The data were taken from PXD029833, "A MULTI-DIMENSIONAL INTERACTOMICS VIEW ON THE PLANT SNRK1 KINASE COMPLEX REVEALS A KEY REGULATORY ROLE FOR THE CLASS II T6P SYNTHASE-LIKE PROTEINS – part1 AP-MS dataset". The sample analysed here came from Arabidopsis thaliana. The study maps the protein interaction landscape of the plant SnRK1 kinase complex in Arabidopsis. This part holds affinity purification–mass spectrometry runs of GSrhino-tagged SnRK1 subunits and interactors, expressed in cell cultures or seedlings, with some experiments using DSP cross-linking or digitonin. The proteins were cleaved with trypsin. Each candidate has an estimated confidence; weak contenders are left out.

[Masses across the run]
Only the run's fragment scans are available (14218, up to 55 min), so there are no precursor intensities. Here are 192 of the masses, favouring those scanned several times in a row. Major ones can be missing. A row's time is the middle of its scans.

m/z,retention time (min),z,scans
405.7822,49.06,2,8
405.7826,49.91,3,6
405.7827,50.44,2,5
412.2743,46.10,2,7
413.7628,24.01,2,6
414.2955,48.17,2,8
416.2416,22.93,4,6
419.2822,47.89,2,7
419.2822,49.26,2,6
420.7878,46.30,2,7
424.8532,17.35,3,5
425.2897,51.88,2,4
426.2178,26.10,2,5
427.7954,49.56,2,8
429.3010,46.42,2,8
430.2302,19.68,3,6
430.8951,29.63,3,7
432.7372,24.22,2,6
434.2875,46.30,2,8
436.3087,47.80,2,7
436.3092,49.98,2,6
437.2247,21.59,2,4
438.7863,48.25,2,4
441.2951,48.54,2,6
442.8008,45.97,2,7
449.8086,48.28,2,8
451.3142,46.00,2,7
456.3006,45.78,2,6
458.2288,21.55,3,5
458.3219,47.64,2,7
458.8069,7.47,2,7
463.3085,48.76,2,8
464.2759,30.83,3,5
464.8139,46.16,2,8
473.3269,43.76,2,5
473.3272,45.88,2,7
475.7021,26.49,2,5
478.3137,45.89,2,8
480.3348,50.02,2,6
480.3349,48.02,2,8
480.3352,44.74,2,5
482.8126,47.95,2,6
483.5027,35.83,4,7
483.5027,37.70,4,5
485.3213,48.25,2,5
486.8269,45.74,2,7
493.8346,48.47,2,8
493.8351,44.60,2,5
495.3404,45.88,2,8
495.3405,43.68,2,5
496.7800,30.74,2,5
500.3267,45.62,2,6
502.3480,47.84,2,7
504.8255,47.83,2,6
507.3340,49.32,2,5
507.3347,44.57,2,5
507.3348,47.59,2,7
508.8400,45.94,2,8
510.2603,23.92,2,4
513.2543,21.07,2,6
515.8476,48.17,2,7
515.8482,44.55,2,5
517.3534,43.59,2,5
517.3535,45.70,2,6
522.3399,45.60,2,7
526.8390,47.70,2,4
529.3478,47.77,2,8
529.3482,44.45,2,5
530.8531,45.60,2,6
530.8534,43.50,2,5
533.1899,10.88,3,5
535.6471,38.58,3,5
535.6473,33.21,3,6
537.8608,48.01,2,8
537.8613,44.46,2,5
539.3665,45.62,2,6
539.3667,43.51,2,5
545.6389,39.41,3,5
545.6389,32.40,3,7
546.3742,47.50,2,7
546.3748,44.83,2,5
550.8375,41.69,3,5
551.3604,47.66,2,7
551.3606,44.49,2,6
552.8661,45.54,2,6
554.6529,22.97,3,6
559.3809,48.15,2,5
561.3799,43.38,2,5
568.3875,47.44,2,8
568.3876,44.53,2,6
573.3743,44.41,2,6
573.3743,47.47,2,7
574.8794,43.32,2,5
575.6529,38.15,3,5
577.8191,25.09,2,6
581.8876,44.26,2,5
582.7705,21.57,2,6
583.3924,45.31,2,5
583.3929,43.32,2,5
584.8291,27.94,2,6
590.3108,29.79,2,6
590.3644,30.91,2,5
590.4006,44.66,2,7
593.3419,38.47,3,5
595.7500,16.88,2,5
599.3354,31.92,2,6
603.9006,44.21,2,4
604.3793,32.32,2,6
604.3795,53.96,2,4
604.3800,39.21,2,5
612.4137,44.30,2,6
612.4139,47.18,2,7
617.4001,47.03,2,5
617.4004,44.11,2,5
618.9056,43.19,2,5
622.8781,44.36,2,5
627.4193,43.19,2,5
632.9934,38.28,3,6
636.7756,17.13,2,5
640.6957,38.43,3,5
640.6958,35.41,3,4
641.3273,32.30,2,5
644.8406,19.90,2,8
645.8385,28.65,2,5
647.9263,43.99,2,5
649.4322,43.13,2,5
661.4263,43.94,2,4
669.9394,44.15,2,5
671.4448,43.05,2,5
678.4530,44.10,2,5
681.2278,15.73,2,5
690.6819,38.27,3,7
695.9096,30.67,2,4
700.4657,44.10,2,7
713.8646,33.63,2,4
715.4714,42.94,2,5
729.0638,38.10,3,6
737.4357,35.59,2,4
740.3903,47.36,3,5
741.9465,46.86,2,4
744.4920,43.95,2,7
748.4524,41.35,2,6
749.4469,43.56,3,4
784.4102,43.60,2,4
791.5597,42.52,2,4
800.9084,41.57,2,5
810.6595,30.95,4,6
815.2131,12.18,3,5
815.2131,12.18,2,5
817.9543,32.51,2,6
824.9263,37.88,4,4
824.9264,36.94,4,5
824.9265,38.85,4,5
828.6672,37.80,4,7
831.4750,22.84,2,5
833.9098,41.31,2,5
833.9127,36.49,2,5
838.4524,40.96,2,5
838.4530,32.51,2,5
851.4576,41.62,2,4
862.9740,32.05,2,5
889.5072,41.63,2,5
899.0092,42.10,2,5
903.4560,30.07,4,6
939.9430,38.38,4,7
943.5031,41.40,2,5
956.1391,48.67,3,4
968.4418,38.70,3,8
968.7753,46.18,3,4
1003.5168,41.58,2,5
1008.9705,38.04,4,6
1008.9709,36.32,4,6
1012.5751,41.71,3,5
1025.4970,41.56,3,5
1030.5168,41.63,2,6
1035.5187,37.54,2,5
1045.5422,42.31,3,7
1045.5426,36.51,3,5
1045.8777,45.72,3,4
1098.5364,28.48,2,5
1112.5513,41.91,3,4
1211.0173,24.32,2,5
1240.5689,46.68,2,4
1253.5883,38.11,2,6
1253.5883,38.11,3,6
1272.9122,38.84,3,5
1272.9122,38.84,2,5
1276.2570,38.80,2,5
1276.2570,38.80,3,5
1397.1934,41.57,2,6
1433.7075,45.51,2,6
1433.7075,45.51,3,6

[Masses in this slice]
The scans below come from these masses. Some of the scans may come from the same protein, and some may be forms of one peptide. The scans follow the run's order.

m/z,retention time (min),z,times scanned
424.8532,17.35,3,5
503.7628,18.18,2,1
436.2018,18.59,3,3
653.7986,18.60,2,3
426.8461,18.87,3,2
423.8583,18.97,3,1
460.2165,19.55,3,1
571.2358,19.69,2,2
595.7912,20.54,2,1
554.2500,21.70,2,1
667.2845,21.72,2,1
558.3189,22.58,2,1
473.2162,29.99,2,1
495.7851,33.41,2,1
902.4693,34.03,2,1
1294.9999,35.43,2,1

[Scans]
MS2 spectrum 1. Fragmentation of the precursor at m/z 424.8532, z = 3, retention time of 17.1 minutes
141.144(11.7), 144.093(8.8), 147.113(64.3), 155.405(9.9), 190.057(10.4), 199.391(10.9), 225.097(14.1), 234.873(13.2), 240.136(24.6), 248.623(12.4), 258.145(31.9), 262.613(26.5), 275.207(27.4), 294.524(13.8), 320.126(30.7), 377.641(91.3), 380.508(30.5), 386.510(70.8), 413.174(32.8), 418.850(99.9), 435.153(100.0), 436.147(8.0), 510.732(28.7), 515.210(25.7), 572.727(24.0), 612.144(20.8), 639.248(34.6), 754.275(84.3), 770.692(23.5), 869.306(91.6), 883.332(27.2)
Hits: {"DHRDDDDEKK": 0.99}
Protein: Uncharacterized protein (AXX17_At3g31880, A0A178VBF3)
Peak identities: 435.153 is b7^2 | 418.850 is parent-H2O^3 | 869.306 is b7 | 377.641 is b6^2 | 754.275 is b6 | 386.510 is y9^3 | 147.113 is y1 | 639.248 is b5 | 258.145 is int(EK) | 320.126 is b5^2 | 510.732 is y8^2 | 275.207 is y2 | 262.613 is b4^2 | 240.136 is int(EK-H2O) | 225.097 is a2

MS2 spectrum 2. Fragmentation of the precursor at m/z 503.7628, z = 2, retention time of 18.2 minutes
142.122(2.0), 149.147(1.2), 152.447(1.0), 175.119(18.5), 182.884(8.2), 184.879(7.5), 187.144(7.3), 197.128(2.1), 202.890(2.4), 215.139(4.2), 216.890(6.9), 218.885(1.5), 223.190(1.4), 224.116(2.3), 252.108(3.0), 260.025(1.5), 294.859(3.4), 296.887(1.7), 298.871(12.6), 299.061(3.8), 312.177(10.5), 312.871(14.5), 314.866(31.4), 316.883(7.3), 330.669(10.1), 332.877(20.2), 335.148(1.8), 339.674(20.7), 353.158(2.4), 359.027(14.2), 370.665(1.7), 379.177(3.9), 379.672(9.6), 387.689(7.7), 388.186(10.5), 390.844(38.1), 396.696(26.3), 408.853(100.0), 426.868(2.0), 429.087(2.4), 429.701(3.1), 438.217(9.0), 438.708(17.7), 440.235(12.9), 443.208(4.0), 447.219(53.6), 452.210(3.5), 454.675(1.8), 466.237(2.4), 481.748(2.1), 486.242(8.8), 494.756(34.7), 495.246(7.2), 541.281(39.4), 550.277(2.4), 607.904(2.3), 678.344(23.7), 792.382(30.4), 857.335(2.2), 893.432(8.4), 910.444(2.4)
Hits: {"ITNHTQHR": 0.99}
Protein: Eukaryotic translation initiation factor isoform 4G-2 (EIF(ISO)4G2, O82233)
Peak identities: 447.219 is y7^2 | 541.281 is y4 | 494.756 is parent-H2O^2 | 792.382 is y6 | 396.696 is y6^2 | 678.344 is y5 | 339.674 is y5^2 | 175.119 is y1 | 438.708 is y7-NH3^2 | 440.235 is y3 | 388.186 is y6-NH3^2 | 312.177 is y2 | 330.669 is y5-H2O^2 | 438.217 is y7-H2O^2 | 893.432 is y7 | 387.689 is y6-H2O^2 | 187.144 is a2 | 495.246 is parent-NH3^2 | 215.139 is b2 | 252.108 is int(NH) | 466.237 is b4 | 353.158 is int(TNH) | 224.116 is int(NH-CO) | 197.128 is b2-H2O | 335.148 is int(TNH-H2O)

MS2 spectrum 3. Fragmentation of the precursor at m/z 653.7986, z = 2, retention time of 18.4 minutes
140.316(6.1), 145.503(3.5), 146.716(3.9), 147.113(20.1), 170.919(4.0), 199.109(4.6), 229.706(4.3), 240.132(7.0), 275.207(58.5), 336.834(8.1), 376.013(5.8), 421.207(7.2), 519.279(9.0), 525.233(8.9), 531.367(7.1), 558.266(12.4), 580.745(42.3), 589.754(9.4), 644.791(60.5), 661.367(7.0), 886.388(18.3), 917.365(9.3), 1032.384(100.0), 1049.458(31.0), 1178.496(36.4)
Hits: {"KEYHDDEDKK": 0.99}
Protein: Uncharacterized protein (AXX17_At3g31880, A0A178VBF3)
Peak identities: 1032.384 is b8 | 644.791 is parent-H2O^2 | 275.207 is y2 | 580.745 is b9^2 | 1178.496 is y9 | 1049.458 is y8 | 147.113 is y1 | 886.388 is y7 | 558.266 is b4 | 589.754 is y9^2 | 917.365 is b7 | 519.279 is y4 | 525.233 is y8^2 | 421.207 is b3 | 240.132 is b2-H2O

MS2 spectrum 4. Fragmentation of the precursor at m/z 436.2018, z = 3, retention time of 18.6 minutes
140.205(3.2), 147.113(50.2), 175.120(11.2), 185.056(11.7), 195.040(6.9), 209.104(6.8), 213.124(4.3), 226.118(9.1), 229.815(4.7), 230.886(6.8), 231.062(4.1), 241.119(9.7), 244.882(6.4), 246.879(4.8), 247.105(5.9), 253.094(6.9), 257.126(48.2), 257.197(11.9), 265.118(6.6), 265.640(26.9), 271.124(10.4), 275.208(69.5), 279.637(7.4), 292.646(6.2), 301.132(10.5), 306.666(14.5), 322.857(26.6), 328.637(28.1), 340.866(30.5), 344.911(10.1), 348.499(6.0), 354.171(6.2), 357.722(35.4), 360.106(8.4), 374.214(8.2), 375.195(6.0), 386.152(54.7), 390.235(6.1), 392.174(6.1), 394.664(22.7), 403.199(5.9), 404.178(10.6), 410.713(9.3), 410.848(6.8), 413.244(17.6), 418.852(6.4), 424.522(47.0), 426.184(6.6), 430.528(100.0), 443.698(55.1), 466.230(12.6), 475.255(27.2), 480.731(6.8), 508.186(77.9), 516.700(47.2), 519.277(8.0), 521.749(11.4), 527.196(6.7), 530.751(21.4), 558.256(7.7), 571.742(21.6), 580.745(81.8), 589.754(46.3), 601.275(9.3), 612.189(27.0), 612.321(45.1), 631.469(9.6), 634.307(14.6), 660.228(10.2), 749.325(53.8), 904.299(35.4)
Same neutral mass as scan 3, at another charge and at about the same time. The peaks in common include scan 3's b9^2, y1, y2, y4 and y9^2.
Hits: {"KEYHDDEDKK": 0.99}
Protein: Uncharacterized protein (AXX17_At3g31880, A0A178VBF3)
Peak identities: 430.528 is parent-NH3^3 | 580.745 is b9^2 | 508.186 is b8-NH3^2 | 275.208 is y2 | 443.698 is y7^2 | 386.152 is b6-NH3^2 | 749.325 is y6 | 147.113 is y1 | 516.700 is b8^2 | 589.754 is y9^2 | 328.637 is b5-NH3^2 | 394.664 is b6^2 | 571.742 is b9-H2O^2 | 634.307 is y5 | 257.197 is y2-H2O | 404.178 is b3-NH3 | 301.132 is int(YH) | 271.124 is b4-NH3^2 | 241.119 is b2-NH3 | 360.106 is int(DDE) | 519.277 is y4 | 279.637 is b4^2 | 253.094 is int(HD) | 390.235 is y3 | 403.199 is b3-H2O | 231.062 is int(DD)

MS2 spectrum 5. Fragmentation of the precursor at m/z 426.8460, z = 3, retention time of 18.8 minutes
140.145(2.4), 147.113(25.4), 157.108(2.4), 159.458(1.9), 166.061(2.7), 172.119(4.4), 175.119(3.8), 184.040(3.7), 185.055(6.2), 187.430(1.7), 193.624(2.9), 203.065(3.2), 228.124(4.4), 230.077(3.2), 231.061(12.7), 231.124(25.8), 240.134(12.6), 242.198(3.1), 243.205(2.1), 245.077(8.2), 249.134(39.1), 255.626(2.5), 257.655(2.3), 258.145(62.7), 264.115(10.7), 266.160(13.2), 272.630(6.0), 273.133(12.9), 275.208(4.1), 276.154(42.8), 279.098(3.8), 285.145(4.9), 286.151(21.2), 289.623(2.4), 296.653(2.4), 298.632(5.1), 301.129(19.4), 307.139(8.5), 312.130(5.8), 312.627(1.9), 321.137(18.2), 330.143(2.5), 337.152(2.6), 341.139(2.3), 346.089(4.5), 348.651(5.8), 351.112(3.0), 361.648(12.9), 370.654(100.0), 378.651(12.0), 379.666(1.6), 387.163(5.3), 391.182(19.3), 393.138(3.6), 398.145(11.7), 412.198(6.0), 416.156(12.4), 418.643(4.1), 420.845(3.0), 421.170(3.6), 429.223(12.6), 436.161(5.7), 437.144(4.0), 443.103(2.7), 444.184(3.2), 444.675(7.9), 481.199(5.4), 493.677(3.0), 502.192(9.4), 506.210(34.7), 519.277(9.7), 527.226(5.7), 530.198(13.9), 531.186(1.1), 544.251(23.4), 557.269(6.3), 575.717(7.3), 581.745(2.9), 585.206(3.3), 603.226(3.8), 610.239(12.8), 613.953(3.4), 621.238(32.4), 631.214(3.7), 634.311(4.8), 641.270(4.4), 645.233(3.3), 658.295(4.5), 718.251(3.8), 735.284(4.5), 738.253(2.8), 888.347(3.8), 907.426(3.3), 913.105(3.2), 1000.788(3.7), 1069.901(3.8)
Hits: {"KHYDNDDDEK": 0.99}
Protein: Uncharacterized protein (AXX17_At3g31880, A0A178VBF3)
Peak identities: 258.145 is y2-H2O | 276.154 is y2 | 249.134 is b2-NH3 | 506.210 is y4 | 621.238 is y5 | 147.113 is y1 | 544.251 is b4 | 301.129 is int(HY) | 391.182 is y3 | 321.137 is b5-NH3^2 | 530.198 is int(HYDN) | 266.160 is b2 | 273.133 is int(HY-CO) | 231.061 is int(DD) | 429.223 is b3 | 416.156 is int(HYD) | 378.651 is b6-NH3^2 | 264.115 is b4-NH3^2 | 502.192 is b8^2 | 245.077 is int(DE) | 444.675 is b7^2 | 575.717 is y9^2 | 272.630 is b4^2 | 412.198 is b3-NH3 | 527.226 is b4-NH3 | 436.161 is b7-NH3^2 | 387.163 is b6^2 | 658.295 is b5 | 735.284 is y6 | 346.089 is int(DDD) | 641.270 is b5-NH3 | 279.098 is int(YD) | 603.226 is y5-H2O | 718.251 is y6-NH3 | 888.347 is b7 | 421.170 is parent-NH3^3 | 393.138 is int(YDN) | 230.077 is int(DN) | 203.065 is int(DD-CO) | 420.845 is parent-H2O^3 | 493.677 is b8-NH3^2

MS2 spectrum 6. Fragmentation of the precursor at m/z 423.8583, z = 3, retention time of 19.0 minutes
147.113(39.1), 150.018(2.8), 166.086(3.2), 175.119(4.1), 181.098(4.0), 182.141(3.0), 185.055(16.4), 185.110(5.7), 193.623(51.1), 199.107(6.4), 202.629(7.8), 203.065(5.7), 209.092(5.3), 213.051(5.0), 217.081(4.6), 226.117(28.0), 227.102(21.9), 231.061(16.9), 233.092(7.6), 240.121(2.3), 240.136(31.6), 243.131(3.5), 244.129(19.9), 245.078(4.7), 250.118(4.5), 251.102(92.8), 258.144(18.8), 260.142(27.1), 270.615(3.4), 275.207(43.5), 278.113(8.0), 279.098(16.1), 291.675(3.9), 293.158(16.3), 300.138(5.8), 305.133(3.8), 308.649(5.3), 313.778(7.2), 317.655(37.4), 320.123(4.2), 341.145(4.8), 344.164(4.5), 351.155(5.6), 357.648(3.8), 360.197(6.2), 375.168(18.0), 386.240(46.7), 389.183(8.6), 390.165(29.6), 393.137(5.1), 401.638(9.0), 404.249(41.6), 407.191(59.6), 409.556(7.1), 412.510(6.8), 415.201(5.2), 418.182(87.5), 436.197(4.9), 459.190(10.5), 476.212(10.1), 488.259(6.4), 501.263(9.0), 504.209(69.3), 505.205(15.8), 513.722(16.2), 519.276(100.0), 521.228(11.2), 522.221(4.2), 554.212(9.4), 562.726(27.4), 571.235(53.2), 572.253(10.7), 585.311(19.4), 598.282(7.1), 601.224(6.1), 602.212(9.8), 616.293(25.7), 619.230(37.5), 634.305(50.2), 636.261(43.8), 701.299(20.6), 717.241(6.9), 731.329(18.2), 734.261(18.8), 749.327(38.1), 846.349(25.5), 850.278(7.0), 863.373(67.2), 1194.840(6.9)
Hits: {"KDYNDDDEKK": 0.99}
Protein: Uncharacterized protein (AXX17_At3g31880, A0A178VBF3)
Peak identities: 519.276 is y4 | 251.102 is int(DY-CO) | 418.182 is parent-NH3^3 | 504.209 is b4-NH3 | 863.373 is y7 | 407.191 is b3 | 571.235 is y9^2 | 193.623 is y3-H2O^2 | 634.305 is y5 | 386.240 is y3-H2O | 636.261 is b5 | 275.207 is y2 | 404.249 is y3 | 147.113 is y1 | 749.327 is y6 | 619.230 is b5-NH3 | 317.655 is y5^2 | 240.136 is int(EK-H2O) | 390.165 is b3-NH3 | 226.117 is b2-H2O | 562.726 is y9-NH3^2 | 260.142 is y4^2 | 616.293 is y5-H2O | 846.349 is y7-NH3 | 227.102 is b2-NH3 | 244.129 is b2 | 734.261 is b6-NH3 | 258.144 is int(EK) | 375.168 is y6^2 | 231.061 is int(DD) | 513.722 is y8^2 | 279.098 is int(DY) | 505.205 is y8-NH3^2 | 501.263 is y4-H2O | 389.183 is b3-H2O | 278.113 is int(YN) | 202.629 is y3^2 | 203.065 is int(DD-CO) | 308.649 is y5-H2O^2 | 393.137 is int(DYN) | 245.078 is int(DE) | 217.081 is int(DE-CO) | 250.118 is int(YN-CO)

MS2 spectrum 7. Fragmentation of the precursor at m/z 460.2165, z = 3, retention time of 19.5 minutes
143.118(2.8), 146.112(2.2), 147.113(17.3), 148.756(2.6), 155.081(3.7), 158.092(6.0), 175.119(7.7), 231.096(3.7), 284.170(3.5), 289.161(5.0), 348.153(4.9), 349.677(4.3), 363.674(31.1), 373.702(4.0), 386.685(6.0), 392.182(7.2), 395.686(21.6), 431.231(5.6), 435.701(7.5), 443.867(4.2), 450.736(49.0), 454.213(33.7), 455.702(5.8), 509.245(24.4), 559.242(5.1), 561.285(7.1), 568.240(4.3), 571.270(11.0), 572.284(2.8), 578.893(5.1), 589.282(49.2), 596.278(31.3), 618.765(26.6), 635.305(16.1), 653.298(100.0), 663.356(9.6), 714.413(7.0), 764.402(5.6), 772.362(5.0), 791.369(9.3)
Hits: {"K[Methyl]TESEHGSGYGGR": 0.90}
Protein: Uncharacterized protein (AXX17_At3g31880, A0A178VBF3)
Peak identities: 653.298 is y7 | 589.282 is b5 | 454.213 is parent-H2O^3 | 596.278 is y6 | 363.674 is b6^2 | 618.765 is y12^2 | 509.245 is y5 | 395.686 is y8^2 | 571.270 is b5-H2O | 175.119 is y1 | 435.701 is b8^2 | 392.182 is b7^2 | 561.285 is a5 | 158.092 is y1-NH3 | 455.702 is b9-NH3^2 | 559.242 is y11-H2O^2 | 289.161 is y3 | 568.240 is y11^2 | 231.096 is int(TE)

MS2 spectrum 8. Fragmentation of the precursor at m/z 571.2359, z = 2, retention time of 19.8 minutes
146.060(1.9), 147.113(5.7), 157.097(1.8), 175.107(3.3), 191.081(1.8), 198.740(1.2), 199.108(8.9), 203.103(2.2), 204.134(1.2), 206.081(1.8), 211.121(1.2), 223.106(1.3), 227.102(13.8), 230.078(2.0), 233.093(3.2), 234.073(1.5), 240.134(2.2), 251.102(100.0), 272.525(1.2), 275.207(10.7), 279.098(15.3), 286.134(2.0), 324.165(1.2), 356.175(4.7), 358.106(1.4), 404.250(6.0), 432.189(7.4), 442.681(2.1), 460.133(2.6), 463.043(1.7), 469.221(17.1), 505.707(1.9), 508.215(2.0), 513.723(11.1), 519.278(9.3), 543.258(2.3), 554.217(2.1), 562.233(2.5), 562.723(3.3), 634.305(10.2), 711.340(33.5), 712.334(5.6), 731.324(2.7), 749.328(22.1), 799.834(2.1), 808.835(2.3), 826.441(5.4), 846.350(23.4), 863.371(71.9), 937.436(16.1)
Relative to scan 6, the neutral mass is about 128.10 Da lighter. Recurring here: scan 6's y1, y2, y3, y4, y5, y6, y7 and y8^2. Shifted by that mass: scan 6's b3 to 279.098 (b2 here).
Hits: {"DYNDDDEKK": 0.99}
Protein: Uncharacterized protein (AXX17_At3g31880, A0A178VBF3)
Peak identities: 251.102 is a2 | 863.371 is y7 | 846.350 is y7-NH3 | 749.328 is y6 | 279.098 is b2 | 513.723 is y8^2 | 275.207 is y2 | 634.305 is y5 | 519.278 is y4 | 432.189 is y7^2 | 404.250 is y3 | 147.113 is y1 | 562.723 is parent-NH3^2 | 731.324 is y6-H2O | 460.133 is int(NDDD) | 562.233 is parent-H2O^2 | 230.078 is int(ND)

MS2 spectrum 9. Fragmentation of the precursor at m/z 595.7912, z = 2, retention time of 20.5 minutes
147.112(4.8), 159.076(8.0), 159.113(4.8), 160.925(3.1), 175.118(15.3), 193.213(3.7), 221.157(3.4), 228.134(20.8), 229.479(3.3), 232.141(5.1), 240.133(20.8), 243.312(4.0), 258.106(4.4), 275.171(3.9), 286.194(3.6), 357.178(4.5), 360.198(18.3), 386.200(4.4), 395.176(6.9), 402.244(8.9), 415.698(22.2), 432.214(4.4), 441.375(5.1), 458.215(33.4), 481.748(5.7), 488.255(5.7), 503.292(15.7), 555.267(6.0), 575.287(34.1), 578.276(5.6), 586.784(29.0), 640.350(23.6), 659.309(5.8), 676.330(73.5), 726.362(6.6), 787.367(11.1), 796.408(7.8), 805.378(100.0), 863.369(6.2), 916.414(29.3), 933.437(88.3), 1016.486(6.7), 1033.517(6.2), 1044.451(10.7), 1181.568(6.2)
Hits: {"ASVQETSQGQR": 0.99}
Protein: Probable WRKY transcription factor 3 (WRKY3, Q9ZQ70)
Peak identities: 805.378 is y7 | 933.437 is y8 | 676.330 is y6 | 575.287 is y5 | 458.215 is y8-H2O^2 | 916.414 is y8-NH3 | 586.784 is parent-H2O^2 | 240.133 is b3-H2O | 228.134 is int(VQ) | 360.198 is y3 | 175.118 is y1 | 787.367 is y7-H2O | 159.076 is b2 | 659.309 is y6-NH3 | 488.255 is y4 | 357.178 is int(VQE) | 386.200 is b4 | 258.106 is int(QE)

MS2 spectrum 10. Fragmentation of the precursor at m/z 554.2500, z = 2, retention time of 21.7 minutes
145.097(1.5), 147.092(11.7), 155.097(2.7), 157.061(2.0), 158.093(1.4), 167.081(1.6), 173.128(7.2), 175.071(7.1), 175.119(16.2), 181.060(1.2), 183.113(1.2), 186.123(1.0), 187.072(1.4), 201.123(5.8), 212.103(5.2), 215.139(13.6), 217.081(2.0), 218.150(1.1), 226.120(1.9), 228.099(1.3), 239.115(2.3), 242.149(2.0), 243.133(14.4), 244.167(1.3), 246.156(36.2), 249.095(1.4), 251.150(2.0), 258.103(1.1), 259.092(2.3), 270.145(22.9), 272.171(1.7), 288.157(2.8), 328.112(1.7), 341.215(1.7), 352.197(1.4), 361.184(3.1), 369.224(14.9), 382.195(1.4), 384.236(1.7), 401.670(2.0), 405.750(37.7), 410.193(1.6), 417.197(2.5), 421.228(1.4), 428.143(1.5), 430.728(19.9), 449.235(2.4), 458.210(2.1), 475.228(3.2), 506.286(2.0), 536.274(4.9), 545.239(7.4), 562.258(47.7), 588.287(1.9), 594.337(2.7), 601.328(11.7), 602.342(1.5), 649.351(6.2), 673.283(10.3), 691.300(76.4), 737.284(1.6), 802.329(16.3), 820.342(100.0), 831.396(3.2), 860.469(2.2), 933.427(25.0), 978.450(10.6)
Hits: {"SSLEESNDAR": 0.99}
Protein: CLIP-associated protein (CLASP, Q8RWY6)
Peak identities: 820.342 is y7 | 691.300 is y6 | 562.258 is y5 | 246.156 is y2 | 933.427 is y8 | 270.145 is b3-H2O | 802.329 is y7-H2O | 175.119 is y1 | 243.133 is int(LE) | 215.139 is int(LE-CO) | 545.239 is parent-H2O^2 | 173.128 is int(SL-CO) | 175.071 is b2 | 201.123 is int(SL) | 475.228 is y4 | 361.184 is y3 | 288.157 is b3 | 417.197 is b4 | 259.092 is int(EE) | 458.210 is y8-H2O^2 | 401.670 is y7-H2O^2 | 157.061 is b2-H2O | 217.081 is int(ES) | 187.072 is int(DA) | 158.093 is y1-NH3 | 183.113 is int(SL-H2O)

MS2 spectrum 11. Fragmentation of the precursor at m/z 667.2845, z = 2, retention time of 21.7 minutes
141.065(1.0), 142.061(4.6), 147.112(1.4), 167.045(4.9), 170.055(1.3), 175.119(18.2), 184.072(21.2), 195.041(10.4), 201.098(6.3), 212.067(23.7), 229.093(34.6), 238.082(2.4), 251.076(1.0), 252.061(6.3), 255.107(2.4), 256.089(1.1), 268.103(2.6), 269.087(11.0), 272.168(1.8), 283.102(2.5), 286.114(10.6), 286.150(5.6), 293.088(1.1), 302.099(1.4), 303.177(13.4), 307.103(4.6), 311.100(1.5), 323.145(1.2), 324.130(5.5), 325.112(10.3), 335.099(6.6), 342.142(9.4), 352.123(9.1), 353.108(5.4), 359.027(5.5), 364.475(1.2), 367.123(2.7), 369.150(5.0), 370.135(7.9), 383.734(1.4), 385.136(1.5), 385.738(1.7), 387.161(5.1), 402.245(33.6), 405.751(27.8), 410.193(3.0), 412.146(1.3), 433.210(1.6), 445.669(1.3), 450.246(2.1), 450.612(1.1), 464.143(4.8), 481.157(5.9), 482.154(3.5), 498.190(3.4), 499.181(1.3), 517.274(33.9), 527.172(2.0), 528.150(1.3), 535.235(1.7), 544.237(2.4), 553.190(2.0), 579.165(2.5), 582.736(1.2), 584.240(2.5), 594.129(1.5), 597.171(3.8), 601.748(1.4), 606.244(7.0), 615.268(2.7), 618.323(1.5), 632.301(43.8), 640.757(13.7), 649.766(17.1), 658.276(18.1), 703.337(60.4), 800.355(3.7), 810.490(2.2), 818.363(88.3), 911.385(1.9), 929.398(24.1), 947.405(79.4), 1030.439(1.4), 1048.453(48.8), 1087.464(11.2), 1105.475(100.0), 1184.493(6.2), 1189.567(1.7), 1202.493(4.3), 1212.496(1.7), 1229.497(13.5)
Hits: {"NNGTEDADDVQR": 0.99}
Protein: Probable mediator of RNA polymerase II transcription subunit 19b (MED19B, Q6NQD9)
Peak identities: 1105.475 is y10 | 818.363 is y7 | 947.405 is y8 | 703.337 is y6 | 1048.453 is y9 | 632.301 is y5 | 229.093 is b2 | 517.274 is y4 | 402.245 is y3 | 929.398 is y8-H2O | 212.067 is b2-NH3 | 175.119 is y1 | 658.276 is parent-H2O^2 | 303.177 is y2 | 1087.464 is y10-H2O | 269.087 is b3-NH3 | 286.114 is b3 | 370.135 is b4-NH3 | 201.098 is a2 | 286.150 is y2-NH3 | 387.161 is b4 | 369.150 is b4-H2O | 1202.493 is y11-NH3 | 800.355 is y7-H2O | 498.190 is b5-H2O | 615.268 is y5-NH3 | 268.103 is b3-H2O | 544.237 is y10-H2O^2 | 302.099 is int(DAD) | 601.748 is y11-NH3^2 | 1030.439 is y9-H2O | 499.181 is b5-NH3

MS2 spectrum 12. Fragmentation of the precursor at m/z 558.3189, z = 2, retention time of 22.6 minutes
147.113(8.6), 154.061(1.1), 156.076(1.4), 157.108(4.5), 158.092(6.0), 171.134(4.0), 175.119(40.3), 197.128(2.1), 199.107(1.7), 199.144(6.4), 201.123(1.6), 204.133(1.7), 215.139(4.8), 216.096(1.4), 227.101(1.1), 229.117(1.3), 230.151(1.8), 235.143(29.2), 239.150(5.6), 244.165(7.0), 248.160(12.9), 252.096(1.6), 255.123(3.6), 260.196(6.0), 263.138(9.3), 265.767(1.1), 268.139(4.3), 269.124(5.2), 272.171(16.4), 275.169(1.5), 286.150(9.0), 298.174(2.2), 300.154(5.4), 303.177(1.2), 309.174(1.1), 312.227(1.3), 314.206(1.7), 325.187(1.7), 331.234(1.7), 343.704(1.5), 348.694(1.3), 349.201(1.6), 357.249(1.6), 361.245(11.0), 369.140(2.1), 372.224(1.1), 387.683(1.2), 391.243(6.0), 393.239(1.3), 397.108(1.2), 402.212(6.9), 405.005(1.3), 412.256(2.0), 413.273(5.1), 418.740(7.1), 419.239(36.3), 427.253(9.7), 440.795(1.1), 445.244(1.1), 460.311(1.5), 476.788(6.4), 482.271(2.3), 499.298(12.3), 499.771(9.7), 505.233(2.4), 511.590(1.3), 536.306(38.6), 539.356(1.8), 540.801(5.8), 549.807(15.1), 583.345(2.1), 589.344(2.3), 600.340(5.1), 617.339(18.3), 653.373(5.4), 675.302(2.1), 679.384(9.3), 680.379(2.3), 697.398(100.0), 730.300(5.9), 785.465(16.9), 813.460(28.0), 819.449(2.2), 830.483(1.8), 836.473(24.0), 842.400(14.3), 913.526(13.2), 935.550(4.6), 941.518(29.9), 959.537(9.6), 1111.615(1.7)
Hits: {"YVRPTPVQR": 0.99}
Protein: DEAD-box ATP-dependent RNA helicase 11 (RH11, Q8LA13)
Peak identities: 697.398 is y6 | 175.119 is y1 | 419.239 is b3 | 941.518 is b8 | 235.143 is a2 | 813.460 is b7 | 836.473 is y7-NH3 | 617.339 is b5 | 785.465 is a7 | 549.807 is parent-NH3^2 | 913.526 is a8 | 499.298 is y4 | 427.253 is y7^2 | 263.138 is b2 | 679.384 is y6-H2O | 286.150 is y2-NH3 | 418.740 is y7-NH3^2 | 402.212 is b3-NH3 | 476.788 is y8^2 | 391.243 is a3 | 158.092 is y1-NH3 | 600.340 is y5 | 157.108 is y1-H2O | 589.344 is a5 | 482.271 is y4-NH3 | 298.174 is int(TPV) | 197.128 is int(PV) | 325.187 is int(PVQ) | 199.107 is int(PT) | 349.201 is y6^2 | 348.694 is b6-H2O^2 | 303.177 is y2 | 309.174 is b5^2

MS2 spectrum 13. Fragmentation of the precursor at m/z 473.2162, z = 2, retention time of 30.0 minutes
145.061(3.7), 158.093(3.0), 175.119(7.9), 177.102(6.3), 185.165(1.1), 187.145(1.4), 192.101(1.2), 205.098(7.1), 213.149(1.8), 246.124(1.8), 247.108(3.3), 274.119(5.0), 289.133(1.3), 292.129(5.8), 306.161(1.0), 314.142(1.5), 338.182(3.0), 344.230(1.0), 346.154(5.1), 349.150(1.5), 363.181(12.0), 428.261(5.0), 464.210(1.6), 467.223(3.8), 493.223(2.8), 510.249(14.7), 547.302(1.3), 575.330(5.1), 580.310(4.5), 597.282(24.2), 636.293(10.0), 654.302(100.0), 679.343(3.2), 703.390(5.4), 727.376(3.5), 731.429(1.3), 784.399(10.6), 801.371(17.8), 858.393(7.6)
Hits: {"SGFGSFGMR": 0.99}
Protein: DEAD-box ATP-dependent RNA helicase 53, mitochondrial (RH53, Q9LUW5)
Peak identities: 654.302 is y6 | 597.282 is y5 | 801.371 is y7 | 510.249 is y4 | 363.181 is y3 | 636.293 is y6-H2O | 175.119 is y1 | 858.393 is y8 | 205.098 is int(GF) | 177.102 is int(GF-CO) | 292.129 is b3 | 346.154 is y3-NH3 | 274.119 is b3-H2O | 145.061 is b2 | 158.093 is y1-NH3 | 493.223 is y4-NH3 | 464.210 is parent-H2O^2 | 349.150 is b4 | 289.133 is y2-NH3 | 306.161 is y2

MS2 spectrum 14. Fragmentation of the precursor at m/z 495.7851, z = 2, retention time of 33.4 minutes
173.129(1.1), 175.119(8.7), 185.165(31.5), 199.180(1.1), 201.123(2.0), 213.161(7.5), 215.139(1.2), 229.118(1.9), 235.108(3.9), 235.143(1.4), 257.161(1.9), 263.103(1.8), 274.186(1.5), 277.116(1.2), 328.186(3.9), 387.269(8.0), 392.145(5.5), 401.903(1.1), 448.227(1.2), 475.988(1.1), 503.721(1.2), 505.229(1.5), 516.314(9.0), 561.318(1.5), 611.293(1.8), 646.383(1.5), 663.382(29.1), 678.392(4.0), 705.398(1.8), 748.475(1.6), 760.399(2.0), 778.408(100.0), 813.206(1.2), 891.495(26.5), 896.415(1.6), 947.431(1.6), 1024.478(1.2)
Hits: {"VLDFELVR": 0.99}
Protein: Eukaryotic translation initiation factor isoform 4G-2 (EIF(ISO)4G2, O82233)
Peak identities: 778.408 is y6 | 185.165 is a2 | 663.382 is y5 | 891.495 is y7 | 516.314 is y4 | 175.119 is y1 | 387.269 is y3 | 213.161 is b2 | 392.145 is int(DFE) | 235.108 is int(DF-CO) | 328.186 is b3 | 201.123 is int(LD-CO) | 760.399 is y6-H2O | 229.118 is int(LD) | 257.161 is y2-NH3 | 263.103 is int(DF) | 505.229 is int(LDFE) | 274.186 is y2 | 277.116 is int(FE)

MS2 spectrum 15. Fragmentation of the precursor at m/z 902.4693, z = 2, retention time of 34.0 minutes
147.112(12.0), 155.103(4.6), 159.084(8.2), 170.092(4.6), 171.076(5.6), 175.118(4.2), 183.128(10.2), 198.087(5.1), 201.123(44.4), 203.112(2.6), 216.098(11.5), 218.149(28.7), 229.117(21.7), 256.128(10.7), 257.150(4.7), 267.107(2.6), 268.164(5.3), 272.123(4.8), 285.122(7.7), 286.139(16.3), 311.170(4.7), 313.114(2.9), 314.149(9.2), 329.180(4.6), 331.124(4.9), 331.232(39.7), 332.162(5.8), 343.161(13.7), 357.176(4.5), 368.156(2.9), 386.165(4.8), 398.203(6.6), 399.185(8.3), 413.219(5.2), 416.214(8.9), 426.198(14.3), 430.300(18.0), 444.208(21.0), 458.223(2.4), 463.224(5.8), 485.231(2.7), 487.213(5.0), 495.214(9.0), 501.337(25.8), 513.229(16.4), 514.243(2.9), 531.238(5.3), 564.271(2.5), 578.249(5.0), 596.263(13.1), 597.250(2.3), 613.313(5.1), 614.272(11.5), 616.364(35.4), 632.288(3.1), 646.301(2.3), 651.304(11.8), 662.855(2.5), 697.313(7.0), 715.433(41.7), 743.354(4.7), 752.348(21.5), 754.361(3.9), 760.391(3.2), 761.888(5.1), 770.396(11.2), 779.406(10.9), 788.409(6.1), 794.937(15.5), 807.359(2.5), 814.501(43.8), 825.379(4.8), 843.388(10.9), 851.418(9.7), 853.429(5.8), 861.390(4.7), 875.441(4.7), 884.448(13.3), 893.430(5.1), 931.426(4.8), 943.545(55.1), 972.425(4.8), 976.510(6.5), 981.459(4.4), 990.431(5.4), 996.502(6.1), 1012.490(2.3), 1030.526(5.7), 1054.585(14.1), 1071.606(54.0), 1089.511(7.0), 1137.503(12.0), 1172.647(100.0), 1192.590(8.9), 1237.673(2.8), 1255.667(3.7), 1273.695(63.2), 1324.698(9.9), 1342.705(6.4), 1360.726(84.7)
Hits: {"DLGGTSTTQEVVDAVIAK": 0.99}
Protein: Isocitrate dehydrogenase [NAD] regulatory subunit 1, mitochondrial (IDH1, Q8LFC0)
Peak identities: 1172.647 is y11 | 1360.726 is y13 | 1273.695 is y12 | 943.545 is y9 | 1071.606 is y10 | 201.123 is a2 | 814.501 is y8 | 715.433 is y7 | 331.232 is y3 | 616.364 is y6 | 218.149 is y2 | 501.337 is y5 | 229.117 is b2 | 444.208 is b5 | 430.300 is y4 | 513.229 is b6-H2O | 286.139 is b3 | 426.198 is b5-H2O | 343.161 is b4 | 147.112 is y1 | 216.098 is int(GGT) | 614.272 is b7-H2O | 779.406 is y16-H2O^2 | 843.388 is b9-H2O | 416.214 is a5 | 1089.511 is b11 | 1342.705 is y13-H2O | 788.409 is y16^2 | 990.431 is b10 | 531.238 is b6 | 198.087 is int(GGT-H2O) | 972.425 is b10-H2O | 861.390 is b9 | 329.180 is int(LGGT) | 357.176 is int(QEV) | 632.288 is b7 | 458.223 is int(TQEV)

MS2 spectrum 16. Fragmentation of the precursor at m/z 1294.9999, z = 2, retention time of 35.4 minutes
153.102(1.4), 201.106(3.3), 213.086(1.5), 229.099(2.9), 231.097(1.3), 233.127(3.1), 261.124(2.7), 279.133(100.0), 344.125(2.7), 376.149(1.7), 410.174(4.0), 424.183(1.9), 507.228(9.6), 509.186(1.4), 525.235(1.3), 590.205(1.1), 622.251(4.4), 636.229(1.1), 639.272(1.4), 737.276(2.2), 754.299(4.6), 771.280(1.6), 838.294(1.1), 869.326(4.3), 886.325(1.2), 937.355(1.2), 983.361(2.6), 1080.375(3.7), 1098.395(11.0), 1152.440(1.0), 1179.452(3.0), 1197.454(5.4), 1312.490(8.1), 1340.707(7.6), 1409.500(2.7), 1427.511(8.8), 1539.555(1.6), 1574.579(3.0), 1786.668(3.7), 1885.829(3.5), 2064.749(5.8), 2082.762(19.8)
Hits: {"PYYTNDDNDVDDFTEYDPMPY": 0.99}
Protein: Uncharacterized protein (AXX17_At3g31880, A0A178VBF3)
Peak identities: 279.133 is y2 | 2082.762 is b17 | 1098.395 is b9 | 507.228 is y4 | 1427.511 is b12 | 1312.490 is b11 | 2064.749 is y17 | 1197.454 is b10 | 754.299 is b6 | 622.251 is y5 | 869.326 is b7 | 410.174 is y3 | 1786.668 is b15-H2O | 1080.375 is b9-H2O | 201.106 is int(PM-CO) | 233.127 is a2 | 1179.452 is b10-H2O | 1574.579 is b13 | 229.099 is int(PM) | 1409.500 is b12-H2O | 344.125 is int(DPM) | 261.124 is b2 | 983.361 is b8 | 737.276 is b6-NH3 | 424.183 is b3 | 376.149 is int(YDP) | 213.086 is int(DP) | 639.272 is b5 | 509.186 is int(TEYD) | 525.235 is b4 | 231.097 is int(TE)

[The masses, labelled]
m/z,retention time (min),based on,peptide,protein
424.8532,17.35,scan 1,DHRDDDDEKK,Uncharacterized protein (A0A178VBF3)
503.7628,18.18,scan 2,ITNHTQHR,EIF(ISO)4G2
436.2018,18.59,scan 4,KEYHDDEDKK,Uncharacterized protein (A0A178VBF3)
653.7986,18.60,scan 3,KEYHDDEDKK,Uncharacterized protein (A0A178VBF3)
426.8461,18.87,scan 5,KHYDNDDDEK,Uncharacterized protein (A0A178VBF3)
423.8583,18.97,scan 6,KDYNDDDEKK,Uncharacterized protein (A0A178VBF3)
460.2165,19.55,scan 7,K[Methyl]TESEHGSGYGGR,Uncharacterized protein (A0A178VBF3)
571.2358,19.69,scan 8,DYNDDDEKK,Uncharacterized protein (A0A178VBF3)
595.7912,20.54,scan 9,ASVQETSQGQR,WRKY3
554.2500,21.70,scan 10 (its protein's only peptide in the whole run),SSLEESNDAR,CLASP (rests on one peptide)
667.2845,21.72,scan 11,NNGTEDADDVQR,MED19B
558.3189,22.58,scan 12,YVRPTPVQR,RH11
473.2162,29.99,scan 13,SGFGSFGMR,RH53
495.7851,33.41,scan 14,VLDFELVR,EIF(ISO)4G2
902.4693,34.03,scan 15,DLGGTSTTQEVVDAVIAK,IDH1
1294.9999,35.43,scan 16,PYYTNDDNDVDDFTEYDPMPY,Uncharacterized protein (A0A178VBF3)

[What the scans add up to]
- Scans 1, 3, 4, 5, 6, 7, 8 and 16: 7 peptides of Uncharacterized protein (AXX17_At3g31880, A0A178VBF3). These scans cover residues 2-22, 113-125, 210-219, 266-275, 278-287 and 292-301 of its 312 residues.
- Scans 2 and 14: 2 peptides of Eukaryotic translation initiation factor isoform 4G-2 (EIF(ISO)4G2, O82233). These scans cover residues 104-111 and 693-700 of its 747 residues.